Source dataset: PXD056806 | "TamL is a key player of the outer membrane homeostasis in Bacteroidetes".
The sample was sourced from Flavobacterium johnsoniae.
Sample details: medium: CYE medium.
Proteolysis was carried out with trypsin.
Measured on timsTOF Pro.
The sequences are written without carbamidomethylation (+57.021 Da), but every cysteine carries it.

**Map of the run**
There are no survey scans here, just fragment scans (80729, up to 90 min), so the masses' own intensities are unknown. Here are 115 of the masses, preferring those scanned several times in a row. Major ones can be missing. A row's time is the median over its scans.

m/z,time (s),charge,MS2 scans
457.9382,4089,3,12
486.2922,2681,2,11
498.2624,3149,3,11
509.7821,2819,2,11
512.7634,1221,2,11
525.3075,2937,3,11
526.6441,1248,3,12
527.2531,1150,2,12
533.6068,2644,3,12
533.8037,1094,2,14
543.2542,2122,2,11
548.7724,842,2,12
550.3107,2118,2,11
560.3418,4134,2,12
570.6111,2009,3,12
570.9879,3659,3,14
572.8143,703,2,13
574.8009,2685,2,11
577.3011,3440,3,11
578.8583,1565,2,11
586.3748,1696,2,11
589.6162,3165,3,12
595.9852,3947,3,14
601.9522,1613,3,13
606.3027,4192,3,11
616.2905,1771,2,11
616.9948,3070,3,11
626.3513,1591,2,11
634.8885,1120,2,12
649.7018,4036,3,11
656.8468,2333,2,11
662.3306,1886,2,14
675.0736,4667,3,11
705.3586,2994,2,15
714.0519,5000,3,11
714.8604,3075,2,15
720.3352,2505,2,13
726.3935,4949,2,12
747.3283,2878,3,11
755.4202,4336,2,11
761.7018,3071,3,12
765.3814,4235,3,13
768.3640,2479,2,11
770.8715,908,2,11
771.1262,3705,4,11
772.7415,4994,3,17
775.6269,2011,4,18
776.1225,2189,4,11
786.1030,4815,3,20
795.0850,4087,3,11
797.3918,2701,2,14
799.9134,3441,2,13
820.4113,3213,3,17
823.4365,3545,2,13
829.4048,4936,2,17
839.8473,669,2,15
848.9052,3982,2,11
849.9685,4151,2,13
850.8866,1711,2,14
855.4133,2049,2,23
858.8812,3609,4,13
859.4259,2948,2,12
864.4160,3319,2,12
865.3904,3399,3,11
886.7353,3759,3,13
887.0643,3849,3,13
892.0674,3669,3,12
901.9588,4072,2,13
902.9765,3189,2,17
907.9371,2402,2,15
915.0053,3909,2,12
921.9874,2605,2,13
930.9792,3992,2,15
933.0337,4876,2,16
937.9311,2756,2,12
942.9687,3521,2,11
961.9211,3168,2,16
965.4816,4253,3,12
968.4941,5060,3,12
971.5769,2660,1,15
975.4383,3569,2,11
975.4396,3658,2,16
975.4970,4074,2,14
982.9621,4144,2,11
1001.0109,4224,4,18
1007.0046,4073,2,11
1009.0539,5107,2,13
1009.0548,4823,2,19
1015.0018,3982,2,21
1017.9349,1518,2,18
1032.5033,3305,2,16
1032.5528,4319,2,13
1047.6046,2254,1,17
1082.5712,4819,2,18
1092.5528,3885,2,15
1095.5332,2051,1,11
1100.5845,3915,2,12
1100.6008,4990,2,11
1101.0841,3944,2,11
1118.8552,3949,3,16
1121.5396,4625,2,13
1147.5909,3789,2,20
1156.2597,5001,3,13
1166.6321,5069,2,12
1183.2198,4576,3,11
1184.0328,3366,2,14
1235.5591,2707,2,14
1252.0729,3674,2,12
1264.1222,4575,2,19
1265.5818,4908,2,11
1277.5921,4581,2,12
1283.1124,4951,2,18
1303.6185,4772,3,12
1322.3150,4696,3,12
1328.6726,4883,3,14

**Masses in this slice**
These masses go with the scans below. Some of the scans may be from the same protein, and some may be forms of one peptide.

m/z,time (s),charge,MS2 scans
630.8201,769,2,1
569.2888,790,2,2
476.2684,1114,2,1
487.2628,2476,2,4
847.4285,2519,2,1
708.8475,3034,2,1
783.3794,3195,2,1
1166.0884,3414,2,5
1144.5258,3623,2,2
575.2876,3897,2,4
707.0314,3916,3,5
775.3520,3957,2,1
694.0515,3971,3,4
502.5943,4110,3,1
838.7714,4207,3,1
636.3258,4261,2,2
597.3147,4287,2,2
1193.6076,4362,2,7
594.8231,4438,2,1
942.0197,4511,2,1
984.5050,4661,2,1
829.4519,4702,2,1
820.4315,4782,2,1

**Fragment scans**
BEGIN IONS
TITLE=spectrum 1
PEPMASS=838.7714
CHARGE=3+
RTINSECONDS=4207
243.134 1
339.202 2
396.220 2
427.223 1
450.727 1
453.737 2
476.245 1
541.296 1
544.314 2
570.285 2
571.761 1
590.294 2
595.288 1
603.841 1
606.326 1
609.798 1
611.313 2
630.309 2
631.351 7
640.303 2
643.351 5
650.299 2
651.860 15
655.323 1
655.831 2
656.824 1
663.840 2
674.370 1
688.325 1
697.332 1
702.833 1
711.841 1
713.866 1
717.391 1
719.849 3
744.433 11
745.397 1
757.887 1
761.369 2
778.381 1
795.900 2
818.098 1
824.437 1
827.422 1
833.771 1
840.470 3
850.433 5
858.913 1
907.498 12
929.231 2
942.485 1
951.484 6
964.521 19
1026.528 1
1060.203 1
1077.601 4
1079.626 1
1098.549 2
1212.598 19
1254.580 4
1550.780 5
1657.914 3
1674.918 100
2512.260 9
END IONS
Suggested sequence: KLTTNEYTFNPQLGYISLQQR
Match probability: 0.99
Interpreted peaks:
internal-PQL: 339.202
internal-PQLG: 396.220
b8++: 476.245
b5-NH3+: 541.296
y4+: 544.314
y5+: 631.351
y11-NH3++: 643.351
y11++: 651.860
b11++: 655.323
b11++ isotope: 655.831
y6+: 744.433
b14-NH3++: 795.900
y14-NH3++: 824.437
b7+: 850.433
y7+: 907.498
b16++: 942.485
b8+: 951.484
y8+: 964.521
y9+: 1077.601
b9+: 1098.549
b10+: 1212.598
b13+: 1550.780

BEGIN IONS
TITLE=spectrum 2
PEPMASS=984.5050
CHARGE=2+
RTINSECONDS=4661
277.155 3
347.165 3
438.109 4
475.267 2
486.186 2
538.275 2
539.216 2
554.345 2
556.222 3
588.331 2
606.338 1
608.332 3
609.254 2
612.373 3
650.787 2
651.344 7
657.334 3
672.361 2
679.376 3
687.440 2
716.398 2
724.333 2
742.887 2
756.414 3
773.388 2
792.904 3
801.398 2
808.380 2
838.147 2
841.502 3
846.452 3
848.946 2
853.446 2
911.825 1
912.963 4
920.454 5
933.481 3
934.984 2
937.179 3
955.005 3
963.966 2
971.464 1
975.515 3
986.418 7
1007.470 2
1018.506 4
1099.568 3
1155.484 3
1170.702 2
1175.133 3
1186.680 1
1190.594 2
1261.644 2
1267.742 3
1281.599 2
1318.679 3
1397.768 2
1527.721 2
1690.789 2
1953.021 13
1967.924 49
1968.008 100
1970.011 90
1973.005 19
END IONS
Suggested sequence: IYFNLGEISEDVLKDGR
Match probability: 0.90
Interpreted peaks:
b2+: 277.155
y3+: 347.165
y4+: 475.267
b4+: 538.275
b5+: 651.344
b8-NH3+: 933.481
precursor-H2O++: 975.515
y9+: 1018.506
b11+: 1281.599
precursor+: 1968.008

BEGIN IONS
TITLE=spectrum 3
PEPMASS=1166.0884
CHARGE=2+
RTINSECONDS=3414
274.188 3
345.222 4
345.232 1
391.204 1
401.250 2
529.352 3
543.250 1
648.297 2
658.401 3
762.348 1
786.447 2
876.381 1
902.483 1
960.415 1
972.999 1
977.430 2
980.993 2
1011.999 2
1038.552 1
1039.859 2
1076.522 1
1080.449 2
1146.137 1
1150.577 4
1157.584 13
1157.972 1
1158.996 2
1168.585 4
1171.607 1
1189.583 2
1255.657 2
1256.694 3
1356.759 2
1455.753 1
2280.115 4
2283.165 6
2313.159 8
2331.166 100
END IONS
Suggested sequence: EQLYNNNTVINQNEQALAVR
Match probability: 0.99
Interpreted peaks:
y2+: 274.188
y3+: 345.222
y5+: 529.352
b5+: 648.297
b6+: 762.348
y7+: 786.447
b7+: 876.381
b8-NH3+: 960.415
b8+: 977.430
y17++: 980.993
precursor-NH3++: 1157.584
b10+: 1189.583
y11+: 1255.657
precursor+: 2331.166

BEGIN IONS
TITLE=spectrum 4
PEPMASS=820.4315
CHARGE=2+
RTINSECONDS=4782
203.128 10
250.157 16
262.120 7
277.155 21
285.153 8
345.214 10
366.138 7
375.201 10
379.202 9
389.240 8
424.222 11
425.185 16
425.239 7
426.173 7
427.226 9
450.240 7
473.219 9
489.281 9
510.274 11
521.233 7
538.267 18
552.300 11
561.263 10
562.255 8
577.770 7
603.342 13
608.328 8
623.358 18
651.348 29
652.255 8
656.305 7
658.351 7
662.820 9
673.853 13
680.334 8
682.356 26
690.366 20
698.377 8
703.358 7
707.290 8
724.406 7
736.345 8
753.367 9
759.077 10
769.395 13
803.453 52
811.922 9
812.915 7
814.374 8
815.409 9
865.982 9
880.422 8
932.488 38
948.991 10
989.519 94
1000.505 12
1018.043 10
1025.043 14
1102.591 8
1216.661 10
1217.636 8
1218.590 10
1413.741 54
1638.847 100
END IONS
Against scan 2, this peptide measures about 328.15 Da lighter. Recurring here: scan 2's b2+, b4+ and b5+. Moved by the same mass: that scan's y9+ to 690.366 (y6+ here).
Suggested sequence: IYFNLGEISEDVLK
Match probability: 0.99
Interpreted peaks:
b2+: 277.155
internal-FNL: 375.201
b3+: 424.222
internal-YFN: 425.185
a4+: 510.274
b4-NH3+: 521.233
b4+: 538.267
y5+: 603.342
a5+: 623.358
b5+: 651.348
y12-NH3++: 673.853
y12++: 682.356
y6+: 690.366
y7+: 803.453
precursor-NH3++: 811.922
y8+: 932.488
y9+: 989.519
y10+: 1102.591
y11+: 1216.661

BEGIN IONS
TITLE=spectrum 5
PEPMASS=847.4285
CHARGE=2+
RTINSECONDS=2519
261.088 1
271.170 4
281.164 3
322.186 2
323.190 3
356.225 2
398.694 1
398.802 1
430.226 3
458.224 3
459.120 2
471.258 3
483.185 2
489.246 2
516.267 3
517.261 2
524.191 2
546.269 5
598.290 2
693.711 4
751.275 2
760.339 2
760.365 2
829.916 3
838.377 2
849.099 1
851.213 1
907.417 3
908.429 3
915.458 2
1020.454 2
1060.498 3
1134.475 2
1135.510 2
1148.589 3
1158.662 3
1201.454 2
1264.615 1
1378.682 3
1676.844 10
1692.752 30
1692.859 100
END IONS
Suggested sequence: KSTIGFGSLEQGANER
Match probability: 0.90
Interpreted peaks:
y4+: 489.246
y5+: 546.269
b15++: 760.365
y10+: 1060.498
b11+: 1148.589
y12+: 1264.615

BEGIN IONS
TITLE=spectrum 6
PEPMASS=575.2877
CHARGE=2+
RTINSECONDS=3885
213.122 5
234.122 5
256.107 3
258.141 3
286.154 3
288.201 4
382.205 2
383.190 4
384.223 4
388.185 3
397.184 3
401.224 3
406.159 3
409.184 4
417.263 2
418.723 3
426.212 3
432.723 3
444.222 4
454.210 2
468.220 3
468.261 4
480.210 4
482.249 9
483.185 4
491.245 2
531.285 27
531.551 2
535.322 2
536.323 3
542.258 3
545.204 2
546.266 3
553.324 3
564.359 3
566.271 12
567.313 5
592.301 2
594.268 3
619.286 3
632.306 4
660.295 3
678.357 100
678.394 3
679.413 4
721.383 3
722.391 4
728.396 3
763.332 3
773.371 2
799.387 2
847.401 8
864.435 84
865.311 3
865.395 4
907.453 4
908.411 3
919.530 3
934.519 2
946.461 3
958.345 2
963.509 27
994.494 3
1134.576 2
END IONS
Suggested sequence: GEVWFNELR
Match probability: 0.99
Interpreted peaks:
a3+: 258.141
internal-VW: 286.154
y2+: 288.201
y6++: 432.723
b4-H2O+: 454.210
y7++: 482.249
y4+: 531.285
b5+: 619.286
y5+: 678.357
y6-NH3+: 847.401
y6+: 864.435
y7-NH3+: 946.461
y7+: 963.509

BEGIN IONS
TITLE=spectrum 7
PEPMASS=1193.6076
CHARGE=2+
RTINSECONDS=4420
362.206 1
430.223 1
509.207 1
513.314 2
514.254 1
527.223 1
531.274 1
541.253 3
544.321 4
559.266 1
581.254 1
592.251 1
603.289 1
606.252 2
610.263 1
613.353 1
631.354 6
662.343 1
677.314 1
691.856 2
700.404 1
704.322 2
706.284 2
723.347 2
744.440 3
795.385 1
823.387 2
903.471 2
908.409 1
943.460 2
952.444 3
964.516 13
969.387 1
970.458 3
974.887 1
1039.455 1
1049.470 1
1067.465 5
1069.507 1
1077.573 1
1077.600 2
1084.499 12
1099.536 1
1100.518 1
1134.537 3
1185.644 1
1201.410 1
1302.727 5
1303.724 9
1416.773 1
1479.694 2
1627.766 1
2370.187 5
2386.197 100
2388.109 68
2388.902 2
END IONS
Compared with scan 1, the neutral mass is about 128.09 Da lighter. Recurring here: that scan's y4+, y5+, y6+, y8+ and y9+. Moved by the same mass: scan 1's b8+ to 823.387 (b7+ here), b9+ to 970.458 (b8+ here), b10+ to 1084.499 (b9+ here).
Suggested sequence: LTTNEYTFNPQLGYISLQQR
Match probability: 0.99
Interpreted peaks:
b4+: 430.223
b5-H2O+: 541.253
y4+: 544.321
b5+: 559.266
y5-H2O+: 613.353
y5+: 631.354
b6-H2O+: 704.322
y6+: 744.440
a7+: 795.385
b7+: 823.387
b8-H2O+: 952.444
y8+: 964.516
b8+: 970.458
b9-NH3+: 1067.465
y9+: 1077.600
b9+: 1084.499
y11+: 1302.727
y12+: 1416.773
b13+: 1479.694
precursor+: 2386.197

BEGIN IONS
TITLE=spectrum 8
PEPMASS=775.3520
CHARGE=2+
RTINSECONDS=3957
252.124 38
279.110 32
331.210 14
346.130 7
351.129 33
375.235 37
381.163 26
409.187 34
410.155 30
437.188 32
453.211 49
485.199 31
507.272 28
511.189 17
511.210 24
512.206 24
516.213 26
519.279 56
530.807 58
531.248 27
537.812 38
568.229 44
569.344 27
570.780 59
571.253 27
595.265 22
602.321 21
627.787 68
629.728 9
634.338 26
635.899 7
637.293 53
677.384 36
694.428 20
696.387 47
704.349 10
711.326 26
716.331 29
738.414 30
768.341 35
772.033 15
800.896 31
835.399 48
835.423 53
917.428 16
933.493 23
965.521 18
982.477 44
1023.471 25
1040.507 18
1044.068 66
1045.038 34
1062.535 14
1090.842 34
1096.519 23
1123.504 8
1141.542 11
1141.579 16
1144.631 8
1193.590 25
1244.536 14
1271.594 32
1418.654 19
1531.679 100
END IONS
Suggested sequence: MFMTGFNSQMTVR
Match probability: 0.99
Interpreted peaks:
y3+: 375.235
b3+: 410.155
internal-FMTG: 437.188
b4+: 511.210
b5+: 568.229
y10++: 570.780
y11-NH3++: 627.787
y5+: 634.338
y6-NH3+: 704.349
y7+: 835.399
y8+: 982.477
y10-NH3+: 1123.504
y11+: 1271.594
y12+: 1418.654

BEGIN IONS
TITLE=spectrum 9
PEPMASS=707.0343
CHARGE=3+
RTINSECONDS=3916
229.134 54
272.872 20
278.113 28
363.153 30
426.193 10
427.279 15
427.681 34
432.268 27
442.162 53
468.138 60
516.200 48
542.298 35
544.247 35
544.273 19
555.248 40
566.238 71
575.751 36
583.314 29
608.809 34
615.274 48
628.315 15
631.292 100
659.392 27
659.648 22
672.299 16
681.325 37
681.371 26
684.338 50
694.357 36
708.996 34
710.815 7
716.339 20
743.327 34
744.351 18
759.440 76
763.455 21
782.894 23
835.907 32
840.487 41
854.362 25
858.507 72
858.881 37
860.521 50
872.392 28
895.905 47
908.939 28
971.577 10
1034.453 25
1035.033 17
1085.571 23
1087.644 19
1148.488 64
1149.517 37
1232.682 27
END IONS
Suggested sequence: DREDVQQYNIVTNLNLGK
Match probability: 0.90
Interpreted peaks:
b7-NH3++: 427.681
b4+: 516.200
b9-NH3++: 566.238
b5+: 615.274
b10++: 631.292
b6+: 743.327
y7+: 759.440
b14-H2O++: 835.907
y8-H2O+: 840.487
b7-NH3+: 854.362
y8+: 858.507
y9+: 971.577
b8+: 1034.453
b9+: 1148.488

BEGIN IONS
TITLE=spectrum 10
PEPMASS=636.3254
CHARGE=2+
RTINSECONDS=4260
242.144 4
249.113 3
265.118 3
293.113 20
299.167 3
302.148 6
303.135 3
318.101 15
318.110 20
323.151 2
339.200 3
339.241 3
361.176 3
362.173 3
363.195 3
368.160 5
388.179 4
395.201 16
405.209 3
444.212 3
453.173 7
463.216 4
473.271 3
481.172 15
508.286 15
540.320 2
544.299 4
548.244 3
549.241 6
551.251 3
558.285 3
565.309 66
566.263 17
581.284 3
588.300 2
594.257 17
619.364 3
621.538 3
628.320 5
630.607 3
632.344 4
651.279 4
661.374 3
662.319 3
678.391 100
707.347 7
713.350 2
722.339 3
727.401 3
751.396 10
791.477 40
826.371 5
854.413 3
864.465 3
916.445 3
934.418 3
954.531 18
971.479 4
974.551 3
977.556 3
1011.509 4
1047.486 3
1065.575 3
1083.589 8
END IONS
Suggested sequence: GMEYIIGLGYR
Match probability: 0.99
Interpreted peaks:
internal-EY-CO: 265.118
internal-EY: 293.113
b3+: 318.110
y3+: 395.201
b4+: 481.172
y4+: 508.286
y5+: 565.309
a5+: 566.263
b5+: 594.257
y6-NH3+: 661.374
y6+: 678.391
b6+: 707.347
y7+: 791.477
b9-H2O+: 916.445
y8+: 954.531
y9-H2O+: 1065.575
y9+: 1083.589

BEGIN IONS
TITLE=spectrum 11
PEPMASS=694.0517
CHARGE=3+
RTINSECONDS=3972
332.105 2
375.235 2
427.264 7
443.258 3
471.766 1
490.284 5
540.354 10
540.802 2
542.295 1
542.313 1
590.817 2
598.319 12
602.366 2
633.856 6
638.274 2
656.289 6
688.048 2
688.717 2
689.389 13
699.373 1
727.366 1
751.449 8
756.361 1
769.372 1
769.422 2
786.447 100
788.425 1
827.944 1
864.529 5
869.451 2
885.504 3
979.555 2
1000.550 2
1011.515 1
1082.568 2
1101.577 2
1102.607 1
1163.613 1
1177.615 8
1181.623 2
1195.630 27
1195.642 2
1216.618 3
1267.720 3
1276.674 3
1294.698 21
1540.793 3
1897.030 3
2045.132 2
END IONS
Suggested sequence: LANKLPNIDTDVPSNLSIR
Match probability: 0.99
Interpreted peaks:
y3+: 375.235
b4+: 427.264
y8++: 443.258
b9++: 490.284
b5+: 540.354
b10++: 540.802
y10-H2O++: 542.295
b11++: 598.319
y5+: 602.366
internal-PNIDTD: 656.289
precursor-H2O+++: 688.048
y6+: 689.389
b7+: 751.449
y7-NH3+: 769.422
y7+: 786.447
b8+: 864.529
y8+: 885.504
b9+: 979.555
y9+: 1000.550
y10+: 1101.577
b11-H2O+: 1177.615
b11+: 1195.630
y11+: 1216.618
b12-H2O+: 1276.674
b12+: 1294.698
y14+: 1540.793

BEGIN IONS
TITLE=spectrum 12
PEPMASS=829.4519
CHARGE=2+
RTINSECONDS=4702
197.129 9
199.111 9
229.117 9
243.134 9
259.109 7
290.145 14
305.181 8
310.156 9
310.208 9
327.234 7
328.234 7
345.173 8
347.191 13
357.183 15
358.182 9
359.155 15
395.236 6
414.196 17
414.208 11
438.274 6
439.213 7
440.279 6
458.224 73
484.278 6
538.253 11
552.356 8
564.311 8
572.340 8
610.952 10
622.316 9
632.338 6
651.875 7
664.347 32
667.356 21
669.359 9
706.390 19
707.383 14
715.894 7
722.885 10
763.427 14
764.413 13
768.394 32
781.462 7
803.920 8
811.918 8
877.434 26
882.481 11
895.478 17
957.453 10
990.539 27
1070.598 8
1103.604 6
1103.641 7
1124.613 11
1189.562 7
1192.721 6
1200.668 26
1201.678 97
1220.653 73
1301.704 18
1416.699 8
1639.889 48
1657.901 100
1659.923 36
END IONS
Suggested sequence: VEQTPLLNVFNLDR
Match probability: 0.99
Interpreted peaks:
b2+: 229.117
y2+: 290.145
b3+: 357.183
internal-EQT: 359.155
b4+: 458.224
b5-NH3+: 538.253
y5+: 664.347
y12-H2O++: 706.390
b7-H2O+: 763.427
b7-NH3+: 764.413
b8+: 895.478
y8+: 990.539
y9+: 1103.604
b10-NH3+: 1124.613
y10+: 1200.668
y11+: 1301.704

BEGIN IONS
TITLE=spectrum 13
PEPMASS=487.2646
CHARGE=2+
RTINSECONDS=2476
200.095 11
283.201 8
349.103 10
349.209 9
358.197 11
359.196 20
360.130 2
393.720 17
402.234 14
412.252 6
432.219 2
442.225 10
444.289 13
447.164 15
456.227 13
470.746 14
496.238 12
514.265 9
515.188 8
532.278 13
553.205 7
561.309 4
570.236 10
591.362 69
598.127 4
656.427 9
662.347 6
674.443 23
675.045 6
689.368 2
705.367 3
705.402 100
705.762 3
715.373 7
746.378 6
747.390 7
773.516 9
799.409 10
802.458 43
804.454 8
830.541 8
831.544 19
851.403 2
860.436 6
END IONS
Suggested sequence: GNPNFGLVR
Match probability: 0.99
Interpreted peaks:
y4+: 444.289
b6-NH3+: 570.236
y5+: 591.362
y6+: 705.402
b8+: 799.409
y7+: 802.458

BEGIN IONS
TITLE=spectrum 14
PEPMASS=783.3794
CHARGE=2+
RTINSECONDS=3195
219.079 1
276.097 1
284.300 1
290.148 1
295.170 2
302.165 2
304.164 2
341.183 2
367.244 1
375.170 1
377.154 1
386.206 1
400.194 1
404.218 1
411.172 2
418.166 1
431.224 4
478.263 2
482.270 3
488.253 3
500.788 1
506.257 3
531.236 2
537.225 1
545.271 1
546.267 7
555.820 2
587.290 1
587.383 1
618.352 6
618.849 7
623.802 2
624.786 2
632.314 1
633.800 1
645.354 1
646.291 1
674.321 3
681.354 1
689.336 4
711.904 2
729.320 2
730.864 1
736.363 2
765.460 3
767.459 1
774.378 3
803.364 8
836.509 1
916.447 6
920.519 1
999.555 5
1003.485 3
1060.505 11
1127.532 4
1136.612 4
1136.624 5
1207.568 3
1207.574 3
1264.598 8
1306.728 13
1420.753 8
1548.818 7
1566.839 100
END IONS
Against scan 5, this peptide measures about 128.10 Da lighter. Recurring here: scan 5's y5+, y10+ and y12+.
Suggested sequence: STIGFGSLEQGANER
Match probability: 0.99
Interpreted peaks:
y2+: 304.164
b4-H2O+: 341.183
y3-H2O+: 400.194
a5+: 478.263
b5-H2O+: 488.253
b5+: 506.257
b6-H2O+: 545.271
y5+: 546.267
y12-H2O++: 623.802
b7-H2O+: 632.314
y6+: 674.321
y13++: 689.336
y14-H2O++: 730.864
precursor-H2O++: 774.378
y7+: 803.364
y8+: 916.447
y9+: 1003.485
y10+: 1060.505
y11+: 1207.568
y12+: 1264.598
Further peaks fit a co-eluting peptide: RPIDGLIAYHVANQ/2 at m/z 783.92, with b3+ 367.244, y4+ 431.224, b4+ 482.270, b7+ 765.460, b9+ 999.555, b10+ 1136.624, b12+ 1306.728

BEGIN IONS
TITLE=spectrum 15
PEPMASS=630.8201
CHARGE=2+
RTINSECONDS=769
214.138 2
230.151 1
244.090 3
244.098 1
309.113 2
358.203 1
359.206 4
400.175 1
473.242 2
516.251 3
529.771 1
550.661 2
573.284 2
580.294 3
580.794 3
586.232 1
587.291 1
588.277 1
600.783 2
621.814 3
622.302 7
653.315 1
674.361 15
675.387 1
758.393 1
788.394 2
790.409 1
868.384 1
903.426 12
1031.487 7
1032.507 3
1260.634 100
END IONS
Suggested sequence: TKQDNPAFSPR
Match probability: 0.99
Interpreted peaks:
b2+: 230.151
b3+: 358.203
y3+: 359.206
b4+: 473.242
y9++: 516.251
y10++: 580.294
y10++ isotope: 580.794
precursor-H2O++: 621.814
precursor-NH3++: 622.302
y6+: 674.361
y7+: 788.394
y8+: 903.426
y9+: 1031.487
precursor+: 1260.634

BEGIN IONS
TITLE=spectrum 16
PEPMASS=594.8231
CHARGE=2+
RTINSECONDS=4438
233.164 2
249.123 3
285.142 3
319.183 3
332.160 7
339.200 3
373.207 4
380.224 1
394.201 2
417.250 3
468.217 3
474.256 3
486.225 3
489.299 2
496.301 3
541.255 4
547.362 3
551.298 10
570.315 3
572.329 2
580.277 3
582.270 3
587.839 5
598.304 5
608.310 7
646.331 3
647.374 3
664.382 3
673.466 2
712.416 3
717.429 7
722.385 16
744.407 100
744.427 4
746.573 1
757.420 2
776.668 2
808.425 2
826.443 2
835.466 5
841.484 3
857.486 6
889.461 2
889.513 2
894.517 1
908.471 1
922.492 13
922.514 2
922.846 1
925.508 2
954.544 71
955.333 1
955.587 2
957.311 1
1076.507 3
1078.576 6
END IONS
Suggested sequence: SFPIPNWSIK
Match probability: 0.90
Interpreted peaks:
b3+: 332.160
y9++: 551.298
y6+: 744.407
y7+: 857.486
y8+: 954.544

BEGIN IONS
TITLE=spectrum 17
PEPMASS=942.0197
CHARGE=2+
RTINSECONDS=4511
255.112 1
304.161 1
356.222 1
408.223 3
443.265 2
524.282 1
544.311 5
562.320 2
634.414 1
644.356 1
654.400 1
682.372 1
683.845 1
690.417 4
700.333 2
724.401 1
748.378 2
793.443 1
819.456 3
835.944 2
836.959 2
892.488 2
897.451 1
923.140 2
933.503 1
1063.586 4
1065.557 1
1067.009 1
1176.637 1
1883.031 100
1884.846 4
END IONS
Suggested sequence: VIFTTKEPFGELIFNK
Match probability: 0.90
Interpreted peaks:
y3+: 408.223
b4-H2O+: 443.265
y9-NH3++: 524.282
b5-H2O+: 544.311
b5+: 562.320
b6+: 690.417
b7+: 819.456
y14++: 835.944
y15++: 892.488
precursor-NH3++: 933.503
b9+: 1063.586
precursor+: 1883.031

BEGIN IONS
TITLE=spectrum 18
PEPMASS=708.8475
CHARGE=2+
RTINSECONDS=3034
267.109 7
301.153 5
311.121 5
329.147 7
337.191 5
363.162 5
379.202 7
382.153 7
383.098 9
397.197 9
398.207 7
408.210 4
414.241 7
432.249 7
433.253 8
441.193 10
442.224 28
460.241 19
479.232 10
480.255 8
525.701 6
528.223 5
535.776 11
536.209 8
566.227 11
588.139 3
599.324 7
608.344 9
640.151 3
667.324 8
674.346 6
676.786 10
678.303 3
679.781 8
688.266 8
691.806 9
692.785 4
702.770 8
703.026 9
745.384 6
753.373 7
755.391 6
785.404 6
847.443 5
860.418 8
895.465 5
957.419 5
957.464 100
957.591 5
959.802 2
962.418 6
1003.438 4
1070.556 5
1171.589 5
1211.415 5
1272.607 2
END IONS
Suggested sequence: GSTTLPDVEDINR
Match probability: 0.90
Interpreted peaks:
b4-H2O+: 329.147
a5+: 432.249
b5-H2O+: 442.224
b5+: 460.241
y8++: 479.232
y9++: 535.776
y6+: 745.384
b8-H2O+: 753.373
y7+: 860.418
y8+: 957.464
y9+: 1070.556
y10+: 1171.589

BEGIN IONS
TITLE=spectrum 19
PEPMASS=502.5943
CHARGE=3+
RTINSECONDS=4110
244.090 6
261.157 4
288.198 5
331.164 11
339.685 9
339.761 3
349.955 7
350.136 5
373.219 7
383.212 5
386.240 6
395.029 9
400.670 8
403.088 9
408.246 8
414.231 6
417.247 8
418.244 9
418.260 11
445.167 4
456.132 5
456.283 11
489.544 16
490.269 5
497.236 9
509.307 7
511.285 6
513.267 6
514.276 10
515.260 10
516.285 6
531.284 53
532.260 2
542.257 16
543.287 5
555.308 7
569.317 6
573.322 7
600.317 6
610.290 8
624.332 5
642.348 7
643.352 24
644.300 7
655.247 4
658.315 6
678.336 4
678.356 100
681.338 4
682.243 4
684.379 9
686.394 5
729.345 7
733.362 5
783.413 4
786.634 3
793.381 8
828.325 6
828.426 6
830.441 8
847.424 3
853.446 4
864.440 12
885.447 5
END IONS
Relative to scan 6, the neutral mass is about 356.20 Da heavier. Recurring here: that scan's y2+, y4+, y5+ and y6+.
Suggested sequence: DIKGEVWFNELR
Match probability: 0.99
Interpreted peaks:
y2+: 288.198
y5-NH3++: 331.164
y5++: 339.685
a4+: 386.240
b4+: 414.231
y3+: 417.247
y4+: 531.284
b5+: 543.287
b6-H2O+: 624.332
b6+: 642.348
y5+: 678.356
b7+: 828.426
y6-NH3+: 847.424
y6+: 864.440

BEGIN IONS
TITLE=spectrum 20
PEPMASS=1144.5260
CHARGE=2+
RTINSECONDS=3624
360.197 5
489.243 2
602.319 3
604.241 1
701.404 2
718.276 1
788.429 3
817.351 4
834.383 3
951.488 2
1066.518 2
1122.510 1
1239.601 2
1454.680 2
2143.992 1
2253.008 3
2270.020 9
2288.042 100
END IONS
Suggested sequence: SGFNNTNVSEATDYSVLENAR
Match probability: 0.90
Interpreted peaks:
y3+: 360.197
y4+: 489.243
y5+: 602.319
b6-NH3+: 604.241
y6+: 701.404
b7-NH3+: 718.276
y7+: 788.429
b8-NH3+: 817.351
b8+: 834.383
y8+: 951.488
y9+: 1066.518
y13+: 1454.680
y19+: 2143.992
precursor+: 2288.042

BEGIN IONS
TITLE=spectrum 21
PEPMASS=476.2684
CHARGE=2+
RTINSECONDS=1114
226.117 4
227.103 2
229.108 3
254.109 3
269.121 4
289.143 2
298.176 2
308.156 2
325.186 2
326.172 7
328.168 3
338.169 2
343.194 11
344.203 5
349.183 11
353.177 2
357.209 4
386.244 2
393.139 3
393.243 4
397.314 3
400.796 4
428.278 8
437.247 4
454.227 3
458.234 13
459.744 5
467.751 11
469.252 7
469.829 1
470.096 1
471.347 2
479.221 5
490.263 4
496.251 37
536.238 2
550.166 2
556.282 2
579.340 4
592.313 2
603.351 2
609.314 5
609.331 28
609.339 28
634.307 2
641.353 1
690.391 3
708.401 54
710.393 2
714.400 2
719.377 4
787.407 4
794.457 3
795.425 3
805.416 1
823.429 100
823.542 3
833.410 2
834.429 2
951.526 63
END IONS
Suggested sequence: KDVIFSSR
Match probability: 0.99
Interpreted peaks:
b2-H2O+: 226.117
b2-NH3+: 227.103
b3-H2O+: 325.186
b3-NH3+: 326.172
b3+: 343.194
y3+: 349.183
precursor-NH3++: 467.751
y4-NH3+: 479.221
y4+: 496.251
y5-NH3+: 592.313
b5+: 603.351
y5+: 609.339
b6+: 690.391
y6+: 708.401
y7-H2O+: 805.416
y7+: 823.429
precursor+: 951.526

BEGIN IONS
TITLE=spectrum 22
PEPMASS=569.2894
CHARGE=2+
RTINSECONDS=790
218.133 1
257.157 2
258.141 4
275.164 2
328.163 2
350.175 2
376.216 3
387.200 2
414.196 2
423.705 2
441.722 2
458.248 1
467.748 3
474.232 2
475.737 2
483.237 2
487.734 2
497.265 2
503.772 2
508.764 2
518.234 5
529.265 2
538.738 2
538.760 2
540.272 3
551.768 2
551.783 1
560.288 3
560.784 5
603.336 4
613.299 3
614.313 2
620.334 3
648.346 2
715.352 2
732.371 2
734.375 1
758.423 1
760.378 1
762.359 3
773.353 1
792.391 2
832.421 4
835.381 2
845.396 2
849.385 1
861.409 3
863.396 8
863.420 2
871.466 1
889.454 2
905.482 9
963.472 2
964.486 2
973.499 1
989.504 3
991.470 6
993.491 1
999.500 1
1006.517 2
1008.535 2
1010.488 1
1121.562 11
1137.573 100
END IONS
Suggested sequence: MTERPFTQK
Match probability: 0.99
Interpreted peaks:
y2-H2O+: 257.157
y2-NH3+: 258.141
y2+: 275.164
y3+: 376.216
internal-PFTQ: 474.232
y8++: 503.772
b4+: 518.234
precursor-H2O++: 560.288
precursor-NH3++: 560.784
y5+: 620.334
y6-H2O+: 758.423
b6+: 762.359
b7-H2O+: 845.396
b7+: 863.396
y7+: 905.482
y8-NH3+: 989.504
b8+: 991.470
y8+: 1006.517

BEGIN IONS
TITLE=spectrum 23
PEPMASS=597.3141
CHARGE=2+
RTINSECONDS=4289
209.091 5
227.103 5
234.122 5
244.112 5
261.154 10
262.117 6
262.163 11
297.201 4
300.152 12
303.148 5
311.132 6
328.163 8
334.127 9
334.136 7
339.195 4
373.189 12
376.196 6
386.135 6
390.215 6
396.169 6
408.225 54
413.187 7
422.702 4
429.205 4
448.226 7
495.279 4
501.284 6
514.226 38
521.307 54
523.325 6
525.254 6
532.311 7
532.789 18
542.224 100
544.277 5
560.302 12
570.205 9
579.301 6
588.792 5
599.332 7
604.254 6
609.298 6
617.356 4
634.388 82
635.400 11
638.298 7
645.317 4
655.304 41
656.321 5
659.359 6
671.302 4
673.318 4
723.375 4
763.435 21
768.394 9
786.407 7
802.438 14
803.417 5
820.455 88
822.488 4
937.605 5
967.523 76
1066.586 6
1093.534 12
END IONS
Suggested sequence: EPFGELIFNK
Match probability: 0.99
Interpreted peaks:
b2-H2O+: 209.091
b2+: 227.103
internal-FN-CO: 234.122
y2+: 261.154
internal-FN: 262.117
y3-H2O+: 390.215
y3+: 408.225
b4-H2O+: 413.187
y4+: 521.307
y9++: 532.789
b5-H2O+: 542.224
internal-PFGEL: 544.277
precursor-NH3++: 588.792
y5-NH3+: 617.356
y5+: 634.388
b6-H2O+: 655.304
b6+: 673.318
y6+: 763.435
b7-H2O+: 768.394
b7+: 786.407
y7-H2O+: 802.438
y7-NH3+: 803.417
y7+: 820.455
y8+: 967.523

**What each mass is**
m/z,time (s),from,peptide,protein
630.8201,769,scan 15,TKQDNPAFSPR,Protein involved in gliding motility SprA (A0A1M5G5I4)
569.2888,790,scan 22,MTERPFTQK,Protein involved in gliding motility SprA (A0A1M5G5I4)
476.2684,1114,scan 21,KDVIFSSR,Protein involved in gliding motility SprA (A0A1M5G5I4)
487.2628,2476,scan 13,GNPNFGLVR,Protein involved in gliding motility SprA (A0A1M5G5I4)
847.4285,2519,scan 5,KSTIGFGSLEQGANER,Protein involved in gliding motility SprA (A0A1M5G5I4)
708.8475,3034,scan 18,GSTTLPDVEDINR,Protein involved in gliding motility SprA (A0A1M5G5I4)
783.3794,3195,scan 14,STIGFGSLEQGANER,Protein involved in gliding motility SprA (A0A1M5G5I4)
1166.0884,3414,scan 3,EQLYNNNTVINQNEQALAVR,Protein involved in gliding motility SprA (A0A1M5G5I4)
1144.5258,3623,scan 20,SGFNNTNVSEATDYSVLENAR,Protein involved in gliding motility SprA (A0A1M5G5I4)
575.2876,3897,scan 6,GEVWFNELR,Protein involved in gliding motility SprA (A0A1M5G5I4)
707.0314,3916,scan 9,DREDVQQYNIVTNLNLGK,Protein involved in gliding motility SprA (A0A1M5G5I4)
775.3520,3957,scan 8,MFMTGFNSQMTVR,Protein involved in gliding motility SprA (A0A1M5G5I4)
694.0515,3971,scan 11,LANKLPNIDTDVPSNLSIR,Protein involved in gliding motility SprA (A0A1M5G5I4)
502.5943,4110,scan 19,DIKGEVWFNELR,Protein involved in gliding motility SprA (A0A1M5G5I4)
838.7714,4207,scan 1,KLTTNEYTFNPQLGYISLQQR,Protein involved in gliding motility SprA (A0A1M5G5I4)
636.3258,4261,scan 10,GMEYIIGLGYR,Protein involved in gliding motility SprA (A0A1M5G5I4)
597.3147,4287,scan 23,EPFGELIFNK,Protein involved in gliding motility SprA (A0A1M5G5I4)
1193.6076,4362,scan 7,LTTNEYTFNPQLGYISLQQR,Protein involved in gliding motility SprA (A0A1M5G5I4)
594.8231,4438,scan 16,SFPIPNWSIK,Protein involved in gliding motility SprA (A0A1M5G5I4)
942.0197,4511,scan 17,VIFTTKEPFGELIFNK,Protein involved in gliding motility SprA (A0A1M5G5I4)
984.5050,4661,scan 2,IYFNLGEISEDVLKDGR,Protein involved in gliding motility SprA (A0A1M5G5I4)
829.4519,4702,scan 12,VEQTPLLNVFNLDR,Protein involved in gliding motility SprA (A0A1M5G5I4)
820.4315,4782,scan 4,IYFNLGEISEDVLK,Protein involved in gliding motility SprA (A0A1M5G5I4)

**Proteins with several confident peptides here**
- Scans 1, 2, 3, 4, 5, 6, 7, 8, 9, 10, 11, 12, 13, 14, 15, 16, 17, 18, 19, 20, 21, 22 and 23: 23 peptides of Protein involved in gliding motility SprA (SAMN05444388_101261, A0A1M5G5I4). These scans cover residues 152-162, 412-453, 574-587, 617-632, 779-787, 816-834, 1029-1045, 1152-1164, 1241-1253, 1312-1331, 1476-1484, 1498-1509, 1541-1574, 2174-2183, 2289-2299 and 2301-2308 of its 2403 residues.